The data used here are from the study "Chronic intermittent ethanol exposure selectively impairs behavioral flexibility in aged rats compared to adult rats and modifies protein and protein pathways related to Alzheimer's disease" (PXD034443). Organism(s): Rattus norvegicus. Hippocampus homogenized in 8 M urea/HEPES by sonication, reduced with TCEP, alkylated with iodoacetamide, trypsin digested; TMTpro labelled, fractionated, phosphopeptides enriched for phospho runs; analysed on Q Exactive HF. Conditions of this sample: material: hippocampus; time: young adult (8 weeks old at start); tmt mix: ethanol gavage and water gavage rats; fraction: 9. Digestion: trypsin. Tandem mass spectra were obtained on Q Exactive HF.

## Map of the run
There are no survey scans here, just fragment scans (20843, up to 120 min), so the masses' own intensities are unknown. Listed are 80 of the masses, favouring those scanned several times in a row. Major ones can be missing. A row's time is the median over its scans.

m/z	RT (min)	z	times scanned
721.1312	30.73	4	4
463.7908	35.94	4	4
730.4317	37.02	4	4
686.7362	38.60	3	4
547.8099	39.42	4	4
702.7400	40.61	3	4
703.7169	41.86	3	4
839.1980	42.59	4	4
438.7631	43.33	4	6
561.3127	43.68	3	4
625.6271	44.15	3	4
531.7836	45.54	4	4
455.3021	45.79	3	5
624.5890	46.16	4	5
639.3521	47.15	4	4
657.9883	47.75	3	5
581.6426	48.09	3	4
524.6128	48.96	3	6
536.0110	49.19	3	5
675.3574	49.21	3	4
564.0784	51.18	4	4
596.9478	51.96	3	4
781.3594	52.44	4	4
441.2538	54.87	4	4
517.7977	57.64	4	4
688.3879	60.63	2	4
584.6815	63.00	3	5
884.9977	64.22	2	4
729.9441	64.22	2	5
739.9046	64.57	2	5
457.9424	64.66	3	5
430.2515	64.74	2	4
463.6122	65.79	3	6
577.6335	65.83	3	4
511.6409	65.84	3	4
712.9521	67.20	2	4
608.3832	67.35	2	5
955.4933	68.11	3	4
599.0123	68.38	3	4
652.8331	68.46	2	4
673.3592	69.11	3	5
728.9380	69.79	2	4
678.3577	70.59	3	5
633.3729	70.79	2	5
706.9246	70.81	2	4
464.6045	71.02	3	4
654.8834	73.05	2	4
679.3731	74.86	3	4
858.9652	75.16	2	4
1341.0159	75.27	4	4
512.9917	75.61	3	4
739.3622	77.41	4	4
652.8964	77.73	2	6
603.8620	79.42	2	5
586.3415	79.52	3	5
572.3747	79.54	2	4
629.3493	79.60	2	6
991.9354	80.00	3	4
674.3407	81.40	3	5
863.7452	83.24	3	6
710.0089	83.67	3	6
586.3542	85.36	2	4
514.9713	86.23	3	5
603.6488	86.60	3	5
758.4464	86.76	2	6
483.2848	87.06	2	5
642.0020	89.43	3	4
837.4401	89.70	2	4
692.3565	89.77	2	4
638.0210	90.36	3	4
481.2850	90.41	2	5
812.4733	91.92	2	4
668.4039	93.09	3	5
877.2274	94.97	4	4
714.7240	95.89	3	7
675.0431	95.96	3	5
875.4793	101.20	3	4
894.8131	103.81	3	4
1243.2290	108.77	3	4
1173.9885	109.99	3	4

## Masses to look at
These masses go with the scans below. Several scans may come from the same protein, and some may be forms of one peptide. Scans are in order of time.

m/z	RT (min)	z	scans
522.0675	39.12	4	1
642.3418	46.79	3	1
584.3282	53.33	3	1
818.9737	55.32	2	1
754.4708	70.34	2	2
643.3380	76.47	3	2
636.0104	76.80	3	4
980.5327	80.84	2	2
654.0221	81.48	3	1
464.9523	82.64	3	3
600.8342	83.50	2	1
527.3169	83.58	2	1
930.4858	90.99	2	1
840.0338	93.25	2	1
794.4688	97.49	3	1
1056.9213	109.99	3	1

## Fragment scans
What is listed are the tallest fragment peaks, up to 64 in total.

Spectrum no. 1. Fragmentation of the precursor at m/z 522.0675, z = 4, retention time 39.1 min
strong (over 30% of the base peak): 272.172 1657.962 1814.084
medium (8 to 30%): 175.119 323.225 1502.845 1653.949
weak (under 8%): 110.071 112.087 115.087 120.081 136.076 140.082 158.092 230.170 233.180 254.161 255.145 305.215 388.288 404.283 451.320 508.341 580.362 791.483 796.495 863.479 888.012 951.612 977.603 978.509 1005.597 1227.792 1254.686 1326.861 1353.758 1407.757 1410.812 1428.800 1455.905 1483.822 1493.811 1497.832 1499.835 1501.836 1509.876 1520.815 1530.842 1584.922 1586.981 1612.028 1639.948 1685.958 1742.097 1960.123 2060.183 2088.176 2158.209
Annotated peaks: R-NH3 immonium = 112.087, y1-NH3 = 158.092, y1 = 175.119, y2-H2O = 254.161, y2-NH3 = 255.145, y2 = 272.172, whole tag = 305.215, b1 = 404.283, b3 = 951.612, b6 = 1612.028, b8 = 1814.084
Peptide call: (+304.21)-VK(+304.21)DK(+304.21)VESDPR, firm, 98%
Source protein: Transcription elongation regulator 1 (Tcerg1, A0ABK0LU61)

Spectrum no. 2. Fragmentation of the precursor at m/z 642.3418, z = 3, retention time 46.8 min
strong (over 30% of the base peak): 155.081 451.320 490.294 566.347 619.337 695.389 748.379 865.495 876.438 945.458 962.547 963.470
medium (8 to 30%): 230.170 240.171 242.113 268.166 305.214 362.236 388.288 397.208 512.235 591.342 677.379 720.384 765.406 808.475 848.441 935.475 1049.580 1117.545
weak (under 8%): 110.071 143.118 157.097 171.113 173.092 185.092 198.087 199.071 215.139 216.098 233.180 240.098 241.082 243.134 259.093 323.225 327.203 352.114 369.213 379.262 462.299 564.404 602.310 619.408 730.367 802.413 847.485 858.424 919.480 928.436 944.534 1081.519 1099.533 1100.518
Annotated peaks: int. GL-CO = 143.118, int. PG = 155.081, int. SP-CO = 157.097, int. GL = 171.113, int. SP = 185.092, int. QS-H2O = 198.087, int. LE-CO = 215.139, int. QS = 216.098, int. EE-H2O = 241.082, int. SPG = 242.113, int. LE = 243.134, int. EE = 259.093, int. PGL = 268.166, whole tag = 305.214, b1 = 362.236, int. PGLE = 397.208, y1 = 451.320, a2 = 462.299, b2 = 490.294, int. PGLED = 512.235, y2 = 566.347, a3 = 591.342, b3-NH3 = 602.310, b3 = 619.337, y3-H2O = 677.379, y3 = 695.389, a4 = 720.384, b4-H2O = 730.367, b4 = 748.379, y4 = 808.475, y5-H2O = 847.485, a5 = 848.441, b5-H2O = 858.424, y5 = 865.495, b5 = 876.438, a6 = 935.475, y6-H2O = 944.534, b6-H2O = 945.458, y6 = 962.547, b6 = 963.470, y7 = 1049.580, b8-H2O = 1099.533, b8-NH3 = 1100.518, b8 = 1117.545
Peptide call: (+304.21)-GQEEQSPGLEDK(+304.21), firm, 99%
Source protein: Reticulon-1 (Rtn1, Q64548)

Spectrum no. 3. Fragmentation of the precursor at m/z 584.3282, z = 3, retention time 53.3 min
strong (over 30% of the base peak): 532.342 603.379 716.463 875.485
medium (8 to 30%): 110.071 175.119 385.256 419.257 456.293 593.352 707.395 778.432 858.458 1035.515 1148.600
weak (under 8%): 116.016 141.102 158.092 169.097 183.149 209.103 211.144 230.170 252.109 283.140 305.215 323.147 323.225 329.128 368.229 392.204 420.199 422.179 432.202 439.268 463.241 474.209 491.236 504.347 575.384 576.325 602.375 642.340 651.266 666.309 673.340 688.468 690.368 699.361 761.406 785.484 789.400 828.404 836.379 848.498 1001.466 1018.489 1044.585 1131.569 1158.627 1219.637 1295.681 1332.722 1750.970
Annotated peaks: H immonium = 110.071, int. PA-CO = 141.102, y1-NH3 = 158.092, int. PA = 169.097, y1 = 175.119, int. PL-CO = 183.149, int. HA = 209.103, int. PL = 211.144, int. NH = 252.109, int. PAN = 283.140, whole tag = 305.215, int. ANH = 323.147, int. C(+57.02)PA = 329.128, y3-NH3 = 368.229, y3 = 385.256, b1 = 419.257, int. PANH = 420.199, y4-NH3 = 439.268, y4 = 456.293, int. PANHA = 491.236, a2 = 504.347, b2 = 532.342, a3 = 575.384, y5-NH3 = 576.325, y5 = 593.352, b3 = 603.379, a4 = 688.468, y6-NH3 = 690.368, y6 = 707.395, b4 = 716.463, y7-NH3 = 761.406, y7 = 778.432, y8-NH3 = 858.458, y8 = 875.485, y9-NH3 = 1018.489, y9 = 1035.515, b7 = 1044.585, y10-NH3 = 1131.569, y10 = 1148.600, b8 = 1158.627, y11 = 1219.637, b9 = 1295.681, y12 = 1332.722, parent = 1750.970
Peptide call: (+304.21)-NLALC(+57.02)PANHAPLR, firm, 99%
Source protein: Catenin beta-1 (Ctnnb1, Q9WU82)

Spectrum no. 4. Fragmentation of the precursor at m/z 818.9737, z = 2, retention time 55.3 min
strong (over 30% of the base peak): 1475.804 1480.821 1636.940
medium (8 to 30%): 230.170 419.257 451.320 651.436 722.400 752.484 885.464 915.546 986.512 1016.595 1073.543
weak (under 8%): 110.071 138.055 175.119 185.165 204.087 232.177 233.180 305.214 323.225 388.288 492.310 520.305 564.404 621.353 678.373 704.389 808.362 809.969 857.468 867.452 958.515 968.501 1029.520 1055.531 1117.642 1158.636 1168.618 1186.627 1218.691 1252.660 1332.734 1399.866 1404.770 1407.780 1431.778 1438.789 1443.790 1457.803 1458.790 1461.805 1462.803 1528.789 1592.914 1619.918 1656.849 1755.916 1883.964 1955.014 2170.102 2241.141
Annotated peaks: whole tag = 305.214, b1 = 419.257, y1 = 451.320, a2 = 492.310, b2 = 520.305, y2 = 564.404, b3 = 621.353, y3 = 651.436, b4-H2O = 704.389, b4 = 722.400, y4 = 752.484, parent-H2O 2+ = 809.969, a5 = 857.468, b5-H2O = 867.452, b5 = 885.464, y5 = 915.546, a6 = 958.515, b6-H2O = 968.501, b6 = 986.512, y6 = 1016.595, b7-H2O = 1055.531, b7 = 1073.543, y7 = 1117.642, a8 = 1158.636, b8-H2O = 1168.618, b8 = 1186.627, y8 = 1218.691, parent = 1636.940
Peptide call: (+304.21)-NTTTYTSLK(+304.21), firm, 99%
Source protein: Calcium-independent phospholipase A2-gamma (Pnpla8, D3ZRC4)

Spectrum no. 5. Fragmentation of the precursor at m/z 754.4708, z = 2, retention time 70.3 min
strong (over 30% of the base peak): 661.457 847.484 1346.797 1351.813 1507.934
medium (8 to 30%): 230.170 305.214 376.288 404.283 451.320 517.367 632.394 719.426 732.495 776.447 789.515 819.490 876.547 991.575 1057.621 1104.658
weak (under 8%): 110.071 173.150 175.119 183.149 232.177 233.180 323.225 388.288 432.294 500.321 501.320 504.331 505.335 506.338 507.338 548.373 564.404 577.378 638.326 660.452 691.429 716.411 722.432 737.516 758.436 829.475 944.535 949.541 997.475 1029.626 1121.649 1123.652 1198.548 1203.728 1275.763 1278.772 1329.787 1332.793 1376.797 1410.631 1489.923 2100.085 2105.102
Annotated peaks: whole tag = 305.214, a1 = 376.288, b1 = 404.283, y1 = 451.320, b2 = 517.367, y2 = 564.404, b3 = 632.394, y3 = 661.457, a4 = 691.429, b4 = 719.426, y4 = 732.495, b5-H2O = 758.436, b5 = 776.447, y5 = 789.515, a6 = 819.490, b6-H2O = 829.475, b6 = 847.484, y6 = 876.547, b7 = 944.535, y7 = 991.575, a8 = 1029.626, b8 = 1057.621, y8 = 1104.658, parent = 1507.934
Peptide call: (+304.21)-VLDSGAPIK(+304.21), firm, 99%
Source protein: ATP synthase F(1) complex catalytic subunit beta, mitochondrial (Atp5f1b, P10719)

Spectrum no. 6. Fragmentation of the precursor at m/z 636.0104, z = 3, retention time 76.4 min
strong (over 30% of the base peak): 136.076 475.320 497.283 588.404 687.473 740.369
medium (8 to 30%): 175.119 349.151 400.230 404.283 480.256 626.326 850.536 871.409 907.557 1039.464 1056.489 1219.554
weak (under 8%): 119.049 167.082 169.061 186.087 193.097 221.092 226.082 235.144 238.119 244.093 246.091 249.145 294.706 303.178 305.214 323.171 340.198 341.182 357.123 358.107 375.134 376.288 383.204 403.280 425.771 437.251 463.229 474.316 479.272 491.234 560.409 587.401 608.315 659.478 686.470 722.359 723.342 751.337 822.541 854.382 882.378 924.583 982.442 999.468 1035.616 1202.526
Annotated peaks: Y immonium = 136.076, y1 = 175.119, int. GQ = 186.087, int. YG-CO = 193.097, int. YG = 221.092, int. NE-H2O = 226.082, int. NE = 244.093, int. MN = 246.091, y5 2+ = 249.145, y3 = 303.178, whole tag = 305.214, int. PPGA = 323.171, int. YGQ = 349.151, int. MNE-H2O = 357.123, int. MNE = 375.134, a1 = 376.288, y4-NH3 = 383.204, y4 = 400.230, b1 = 404.283, b2 = 475.320, y5-NH3 = 480.256, y9-H2O 2+ = 491.234, y5 = 497.283, a3 = 560.409, b3 = 588.404, y6-H2O = 608.315, y6 = 626.326, a4 = 659.478, b4 = 687.473, y7-H2O = 722.359, y7-NH3 = 723.342, y7 = 740.369, a5 = 822.541, b5 = 850.536, y8-NH3 = 854.382, y8 = 871.409, b6 = 907.557, y9-NH3 = 982.442, y9 = 999.468, b7 = 1035.616, y10-NH3 = 1039.464, y10 = 1056.489, y11-NH3 = 1202.526, y11 = 1219.554
Peptide call: (+304.21)-VALVYGQMNEPPGAR, firm, 99%
Source protein: ATP synthase F(1) complex catalytic subunit beta, mitochondrial (Atp5f1b, P10719)

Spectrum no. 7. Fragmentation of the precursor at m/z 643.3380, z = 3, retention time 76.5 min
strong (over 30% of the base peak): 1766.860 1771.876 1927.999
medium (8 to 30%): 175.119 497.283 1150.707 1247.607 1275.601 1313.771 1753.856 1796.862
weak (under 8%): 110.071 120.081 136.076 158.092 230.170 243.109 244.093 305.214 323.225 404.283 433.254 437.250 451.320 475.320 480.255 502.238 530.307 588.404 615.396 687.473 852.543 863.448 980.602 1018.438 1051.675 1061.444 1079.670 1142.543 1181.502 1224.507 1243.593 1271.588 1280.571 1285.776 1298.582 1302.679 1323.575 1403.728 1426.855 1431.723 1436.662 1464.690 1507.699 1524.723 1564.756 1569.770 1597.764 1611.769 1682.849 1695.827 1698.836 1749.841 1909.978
Relative to scan 6, this peptide measures about 21.98 Da heavier. Shared peaks include scan 6's b1, b2, b3, b4, y1 and y5.
Annotated peaks: Y immonium = 136.076, y1-NH3 = 158.092, y1 = 175.119, whole tag = 305.214, b1 = 404.283, b2 = 475.320, y5-NH3 = 480.255, y5 = 497.283, b3 = 588.404, b4 = 687.473, y10-NH3 = 1061.444, y11-NH3 = 1224.507, y12-NH3 = 1323.575, a10 = 1403.728, b10 = 1431.723, y13-NH3 = 1436.662, y14-NH3 = 1507.699, y14 = 1524.723, b13 = 1682.849, parent = 1927.999
Peptide call: (+304.21)-VALVYGQMNEPPGAR and a sodium ion in place of a proton (+21.982 Da), position not fixed by the fragments, good, 90%
Source protein: ATP synthase F(1) complex catalytic subunit beta, mitochondrial (Atp5f1b, P10719)

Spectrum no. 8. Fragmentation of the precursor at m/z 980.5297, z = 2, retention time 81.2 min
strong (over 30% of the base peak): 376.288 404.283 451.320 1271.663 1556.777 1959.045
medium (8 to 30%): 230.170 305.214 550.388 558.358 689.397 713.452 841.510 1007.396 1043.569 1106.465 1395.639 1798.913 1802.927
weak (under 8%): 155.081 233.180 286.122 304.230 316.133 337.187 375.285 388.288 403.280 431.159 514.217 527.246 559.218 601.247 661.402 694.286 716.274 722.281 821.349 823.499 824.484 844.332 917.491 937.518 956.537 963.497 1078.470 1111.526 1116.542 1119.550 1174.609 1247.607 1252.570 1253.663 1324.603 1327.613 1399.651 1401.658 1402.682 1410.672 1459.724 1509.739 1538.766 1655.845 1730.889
Annotated peaks: int. PG = 155.081, int. PGM = 286.122, whole tag = 305.214, int. PMS = 316.133, a1 = 376.288, b1 = 404.283, int. PMSD = 431.159, y1 = 451.320, int. PGMPM = 514.217, y2 = 550.388, b3 = 558.358, int. PMSDQ = 559.218, int. PGMPMS = 601.247, a4 = 661.402, b4 = 689.397, y3 = 713.452, int. PMSDQY = 722.281, y4-H2O = 823.499, y4-NH3 = 824.484, y4 = 841.510, b6 = 917.491, y5 = 956.537, y6 = 1043.569, b8 = 1119.550, y7 = 1174.609, b9 = 1247.607, y8-H2O = 1253.663, y8 = 1271.663, b10 = 1410.672, y10 = 1459.724, b11 = 1509.739, y11-H2O = 1538.766, y11 = 1556.777
Peptide call: (+304.21)-VPGMPMSDQYVK(+304.21), firm, 99%
Source protein: AP-3 complex subunit delta-1 (Ap3d1, F7F0K5)

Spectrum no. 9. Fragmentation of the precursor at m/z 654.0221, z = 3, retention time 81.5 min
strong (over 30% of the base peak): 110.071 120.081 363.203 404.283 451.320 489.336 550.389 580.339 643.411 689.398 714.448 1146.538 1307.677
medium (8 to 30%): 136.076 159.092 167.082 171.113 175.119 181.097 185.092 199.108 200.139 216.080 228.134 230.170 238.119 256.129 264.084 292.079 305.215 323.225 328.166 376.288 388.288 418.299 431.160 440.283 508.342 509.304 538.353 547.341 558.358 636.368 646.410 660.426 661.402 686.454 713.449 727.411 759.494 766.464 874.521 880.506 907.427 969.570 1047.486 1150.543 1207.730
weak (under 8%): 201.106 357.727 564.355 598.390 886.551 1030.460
Same neutral mass as scan 8, in a different charge state and at about the same time. Recurring here: that scan's b1, b3, b4, y1, y2 and y3.
Annotated peaks: Y immonium = 136.076, whole tag = 305.215, a1 = 376.288, b1 = 404.283, int. PMSD = 431.160, y1 = 451.320, y2 = 550.389, b3 = 558.358, a4 = 661.402, b4 = 689.398, y3 = 713.449
Peptide call: (+304.21)-VPGMPMSDQYVK(+304.21), firm, 99%
Source protein: AP-3 complex subunit delta-1 (Ap3d1, F7F0K5)

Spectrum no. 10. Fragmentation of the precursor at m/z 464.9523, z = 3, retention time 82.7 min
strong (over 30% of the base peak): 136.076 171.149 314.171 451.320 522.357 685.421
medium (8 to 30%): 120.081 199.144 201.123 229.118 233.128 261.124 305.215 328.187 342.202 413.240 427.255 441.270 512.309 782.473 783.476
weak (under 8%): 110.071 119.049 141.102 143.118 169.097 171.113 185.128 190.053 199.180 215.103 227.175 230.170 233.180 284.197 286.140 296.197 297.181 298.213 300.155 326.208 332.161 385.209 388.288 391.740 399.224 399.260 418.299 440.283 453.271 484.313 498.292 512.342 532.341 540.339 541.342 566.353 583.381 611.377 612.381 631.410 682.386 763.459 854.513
Annotated peaks: Y immonium = 136.076, int. AP-CO = 141.102, int. AP = 169.097, a2 = 171.149, int. LA = 185.128, b2 = 199.144, int. LL-CO = 199.180, int. DL-CO = 201.123, int. VD = 215.103, int. LL = 227.175, int. DL = 229.118, int. PY-CO = 233.128, int. PY = 261.124, int. LLA = 298.213, whole tag = 305.215, b3 = 314.171, int. VDL = 328.187, int. APY = 332.161, int. DLL = 342.202, y4 2+ = 391.740, a4 = 399.260, int. DLLA = 413.240, b4 = 427.255, int. VDLL = 441.270, y1 = 451.320, a5 = 512.342, y2 = 522.357, b5 = 540.339, a6 = 583.381, b6 = 611.377, y3 = 685.421, y4 = 782.473
Peptide call: VVDLLAPYAK(+304.21), firm, 99%
Source protein: ATP synthase F(1) complex catalytic subunit beta, mitochondrial (Atp5f1b, P10719)

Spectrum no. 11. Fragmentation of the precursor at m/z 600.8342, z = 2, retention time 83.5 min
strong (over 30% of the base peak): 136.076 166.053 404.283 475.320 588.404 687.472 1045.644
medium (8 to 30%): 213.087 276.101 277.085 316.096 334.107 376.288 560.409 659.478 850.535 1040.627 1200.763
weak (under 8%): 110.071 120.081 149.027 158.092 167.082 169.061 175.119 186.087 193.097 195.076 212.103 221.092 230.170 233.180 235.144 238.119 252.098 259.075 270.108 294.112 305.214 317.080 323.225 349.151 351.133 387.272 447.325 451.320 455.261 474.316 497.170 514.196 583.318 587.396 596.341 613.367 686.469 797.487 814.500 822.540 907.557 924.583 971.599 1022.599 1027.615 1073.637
Compared with scan 6, the neutral mass is about 705.36 Da lighter. Shared peaks include scan 6's b1, b2, b3, b4, b5 and b6. Shifted by that mass: that scan's y8 to 166.053 (y1 here), y9 to 294.112 (y2 here), y10 to 351.133 (y3 here), y11 to 514.196 (y4 here).
Annotated peaks: Y immonium = 136.076, int. GQ-CO = 158.092, y1 = 166.053, int. GQ = 186.087, int. YG-CO = 193.097, int. YG = 221.092, y2-H2O = 276.101, y2-NH3 = 277.085, y2 = 294.112, whole tag = 305.214, y3-NH3 = 334.107, int. YGQ = 349.151, y3 = 351.133, a1 = 376.288, b1 = 404.283, a2 = 447.325, b2 = 475.320, y4-NH3 = 497.170, y4 = 514.196, a3 = 560.409, b3 = 588.404, a4 = 659.478, b4 = 687.472, a5 = 822.540, b5 = 850.535, b6 = 907.557
Peptide call: (+304.21)-VALVYGQM(+15.99), firm, 99%
Source protein: ATP synthase F(1) complex catalytic subunit beta, mitochondrial (Atp5f1b, P10719)

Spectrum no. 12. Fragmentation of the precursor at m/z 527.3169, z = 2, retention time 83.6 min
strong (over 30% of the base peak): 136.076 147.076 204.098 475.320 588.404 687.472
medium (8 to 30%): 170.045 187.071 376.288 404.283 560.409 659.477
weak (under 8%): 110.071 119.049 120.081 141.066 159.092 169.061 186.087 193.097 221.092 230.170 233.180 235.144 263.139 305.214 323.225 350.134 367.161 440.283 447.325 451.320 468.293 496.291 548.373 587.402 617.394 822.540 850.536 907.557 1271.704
Compared with scan 6, this peptide measures about 852.39 Da lighter. The peaks in common include scan 6's b1, b2, b3, b4, b5 and b6. Moved by the same mass: scan 6's y9 to 147.076 (y1 here), y10 to 204.098 (y2 here), y11 to 367.161 (y3 here).
Annotated peaks: Y immonium = 136.076, y1 = 147.076, y2-H2O = 186.087, y2-NH3 = 187.071, int. YG-CO = 193.097, y2 = 204.098, int. YG = 221.092, int. VY-CO = 235.144, int. VY = 263.139, whole tag = 305.214, y3-NH3 = 350.134, y3 = 367.161, a1 = 376.288, b1 = 404.283, a2 = 447.325, b2 = 475.320, a3 = 560.409, b3 = 588.404, a4 = 659.477, b4 = 687.472, a5 = 822.540, b5 = 850.536, b6 = 907.557
Peptide call: (+304.21)-VALVYGQ, firm, 99%
Source protein: ATP synthase F(1) complex catalytic subunit beta, mitochondrial (Atp5f1b, P10719)

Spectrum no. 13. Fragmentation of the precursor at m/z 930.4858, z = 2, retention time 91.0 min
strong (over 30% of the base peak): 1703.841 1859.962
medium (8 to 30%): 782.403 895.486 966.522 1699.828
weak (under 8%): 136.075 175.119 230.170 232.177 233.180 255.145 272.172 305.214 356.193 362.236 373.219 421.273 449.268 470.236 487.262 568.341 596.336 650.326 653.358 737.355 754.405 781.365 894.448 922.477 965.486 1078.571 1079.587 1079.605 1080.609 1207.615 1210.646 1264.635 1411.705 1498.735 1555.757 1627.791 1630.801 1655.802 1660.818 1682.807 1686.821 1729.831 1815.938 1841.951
Annotated peaks: Y immonium = 136.075, y1 = 175.119, y2-NH3 = 255.145, y2 = 272.172, whole tag = 305.214, y3-NH3 = 356.193, b1 = 362.236, y3 = 373.219, a2 = 421.273, b2 = 449.268, y4-NH3 = 470.236, y4 = 487.262, a3 = 568.341, b3 = 596.336, y5 = 650.326, b4 = 653.358, a5 = 754.405, y6 = 781.365, b5 = 782.403, y7 = 894.448, b6 = 895.486, y8 = 965.486, b7 = 966.522, y9 = 1078.571, b8 = 1079.605, b8 M+1 = 1080.609, y10 = 1207.615, b9 = 1210.646, y11 = 1264.635, y12 = 1411.705, y13 = 1498.735, parent = 1859.962
Peptide call: (+304.21)-GSFGELALMYNTPR, firm, 99%
Source protein: cAMP-dependent protein kinase type II-beta regulatory subunit (Prkar2b, P12369) (or a close relative)

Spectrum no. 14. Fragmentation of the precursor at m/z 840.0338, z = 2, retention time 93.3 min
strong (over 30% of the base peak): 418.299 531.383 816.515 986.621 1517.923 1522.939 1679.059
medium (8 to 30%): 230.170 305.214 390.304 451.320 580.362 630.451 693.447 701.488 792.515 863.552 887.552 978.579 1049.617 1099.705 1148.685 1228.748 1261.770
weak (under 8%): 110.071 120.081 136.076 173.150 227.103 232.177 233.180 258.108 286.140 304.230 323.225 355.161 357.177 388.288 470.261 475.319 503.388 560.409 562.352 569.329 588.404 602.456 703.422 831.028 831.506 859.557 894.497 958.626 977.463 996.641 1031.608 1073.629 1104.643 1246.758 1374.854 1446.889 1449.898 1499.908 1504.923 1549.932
Annotated peaks: int. ADA = 258.108, int. VAD = 286.140, whole tag = 305.214, int. VADA = 357.177, a1 = 390.304, b1 = 418.299, y1 = 451.320, a2 = 503.388, b2 = 531.383, y2-H2O = 562.352, y2 = 580.362, a3 = 602.456, b3 = 630.451, y3 = 693.447, b4 = 701.488, y4 = 792.515, b5 = 816.515, parent-H2O 2+ = 831.028, a6 = 859.557, y5 = 863.552, b6 = 887.552, a7 = 958.626, y6 = 978.579, b7 = 986.621, y7-H2O = 1031.608, y7 = 1049.617, b8 = 1099.705, y8 = 1148.685, b9 = 1228.748, y9 = 1261.770, parent = 1679.059
Peptide call: (+304.21)-LLVADAVIEK(+304.21), firm, 99%
Source protein: tryptophan--tRNA ligase (Wars2, F1M8H2)

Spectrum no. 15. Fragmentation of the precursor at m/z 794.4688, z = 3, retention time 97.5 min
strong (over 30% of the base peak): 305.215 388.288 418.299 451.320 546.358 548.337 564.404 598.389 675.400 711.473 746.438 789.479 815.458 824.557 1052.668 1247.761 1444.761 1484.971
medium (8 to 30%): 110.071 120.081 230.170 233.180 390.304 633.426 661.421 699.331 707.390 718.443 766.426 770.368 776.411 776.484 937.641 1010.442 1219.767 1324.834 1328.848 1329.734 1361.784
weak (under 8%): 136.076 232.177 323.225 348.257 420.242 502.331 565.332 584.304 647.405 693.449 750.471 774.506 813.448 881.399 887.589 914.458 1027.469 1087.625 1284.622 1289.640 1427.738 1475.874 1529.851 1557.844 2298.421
Annotated peaks: F immonium = 120.081, whole tag = 305.215, a1 = 390.304, b1 = 418.299, y1 = 451.320, b2 = 546.358, int. K(+304.21)D = 548.337, int. C(+47.98)K(+304.21) = 584.304, y2 = 598.389, a3 = 647.405, int. K(+304.21)DI = 661.421, b3 = 675.400, int. C(+47.98)K(+304.21)D = 699.331, y3 = 711.473, a4 = 718.443, b4 = 746.438, int. AC(+47.98)K(+304.21)D = 770.368, int. K(+304.21)DIL = 774.506, y4 = 824.557, y5 = 937.641, y6 = 1052.668, b6 = 1329.734, b7-NH3 = 1427.738, b7 = 1444.761, y7 = 1484.971, a8 = 1529.851, b8 = 1557.844
Peptide call: (+304.21)-LQEAC(+47.98)K(+304.21)DILLFK(+304.21), good, 90%
Source protein: cAMP-dependent protein kinase type II-beta regulatory subunit (Prkar2b, P12369) (or a close relative)

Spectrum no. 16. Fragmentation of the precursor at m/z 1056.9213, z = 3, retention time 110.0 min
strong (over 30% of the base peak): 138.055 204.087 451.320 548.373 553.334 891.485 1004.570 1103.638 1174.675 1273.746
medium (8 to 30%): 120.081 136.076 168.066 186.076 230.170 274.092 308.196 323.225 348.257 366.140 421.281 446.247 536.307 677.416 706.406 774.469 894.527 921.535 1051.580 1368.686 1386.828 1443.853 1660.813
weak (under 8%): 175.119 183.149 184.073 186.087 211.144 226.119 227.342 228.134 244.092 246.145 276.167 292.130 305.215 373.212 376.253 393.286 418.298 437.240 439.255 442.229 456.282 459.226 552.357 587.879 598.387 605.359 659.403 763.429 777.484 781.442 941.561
Annotated peaks: F immonium = 120.081, int. LP-CO = 183.149, int. GQ = 186.087, int. LP = 211.144, y2-H2O = 228.134, y2 = 246.145, whole tag = 305.215, int. LPP = 308.196, a1 = 348.257, b1 = 376.253, int. LPPI = 421.281, y4-NH3 = 439.255, int. VDVQ = 442.229, y4 = 456.282, y5-NH3 = 536.307, y5 = 553.334, b4 = 605.359, b5 = 706.406, b6 = 763.429, b7 = 891.485, b8 = 1004.570, b9 = 1103.638, b10 = 1174.675, b11 = 1273.746, b12 = 1386.828, b13 = 1443.853
Peptide call: (+304.21)-AGTATGQIVAVIGAVVDVQFDEGLPPILN, firm, 99%
Source protein: ATP synthase F(1) complex catalytic subunit beta, mitochondrial (Atp5f1b, P10719)

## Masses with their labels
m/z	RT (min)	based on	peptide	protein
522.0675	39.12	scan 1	(+304.21)-VK(+304.21)DK(+304.21)VESDPR	Tcerg1
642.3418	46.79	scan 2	(+304.21)-GQEEQSPGLEDK(+304.21)	Rtn1
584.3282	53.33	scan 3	(+304.21)-NLALC(+57.02)PANHAPLR	Ctnnb1
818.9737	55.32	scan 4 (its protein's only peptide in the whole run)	(+304.21)-NTTTYTSLK(+304.21)	Pnpla8 (rests on one peptide)
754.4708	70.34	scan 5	(+304.21)-VLDSGAPIK(+304.21)	Atp5f1b
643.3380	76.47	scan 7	(+304.21)-VALVYGQMNEPPGAR with a sodium ion in place of a proton (+21.982 Da) (unlocalised)	Atp5f1b
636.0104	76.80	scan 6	(+304.21)-VALVYGQMNEPPGAR	Atp5f1b
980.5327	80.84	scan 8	(+304.21)-VPGMPMSDQYVK(+304.21)	Ap3d1
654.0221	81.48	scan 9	(+304.21)-VPGMPMSDQYVK(+304.21)	Ap3d1
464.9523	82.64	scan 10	VVDLLAPYAK(+304.21)	Atp5f1b
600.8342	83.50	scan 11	(+304.21)-VALVYGQM(+15.99)	Atp5f1b
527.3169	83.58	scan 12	(+304.21)-VALVYGQ	Atp5f1b
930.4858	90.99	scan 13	(+304.21)-GSFGELALMYNTPR	Prkar2b (or a close relative)
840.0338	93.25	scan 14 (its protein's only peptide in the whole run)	(+304.21)-LLVADAVIEK(+304.21)	Wars2 (rests on one peptide)
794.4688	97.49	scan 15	(+304.21)-LQEAC(+47.98)K(+304.21)DILLFK(+304.21)	Prkar2b (or a close relative)
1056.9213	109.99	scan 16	(+304.21)-AGTATGQIVAVIGAVVDVQFDEGLPPILN	Atp5f1b

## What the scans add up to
- Scans 5, 6, 7, 10, 11, 12 and 16: 6 peptides of ATP synthase F(1) complex catalytic subunit beta, mitochondrial (Atp5f1b, P10719). These scans cover residues 56-84, 125-133, 189-198 and 265-279 of its 529 residues.
- Scans 13 and 15: 2 peptides of cAMP-dependent protein kinase type II-beta regulatory subunit (Prkar2b, P12369). These scans cover residues 143-154 and 217-230 of its 416 residues. Each could also come from a close relative.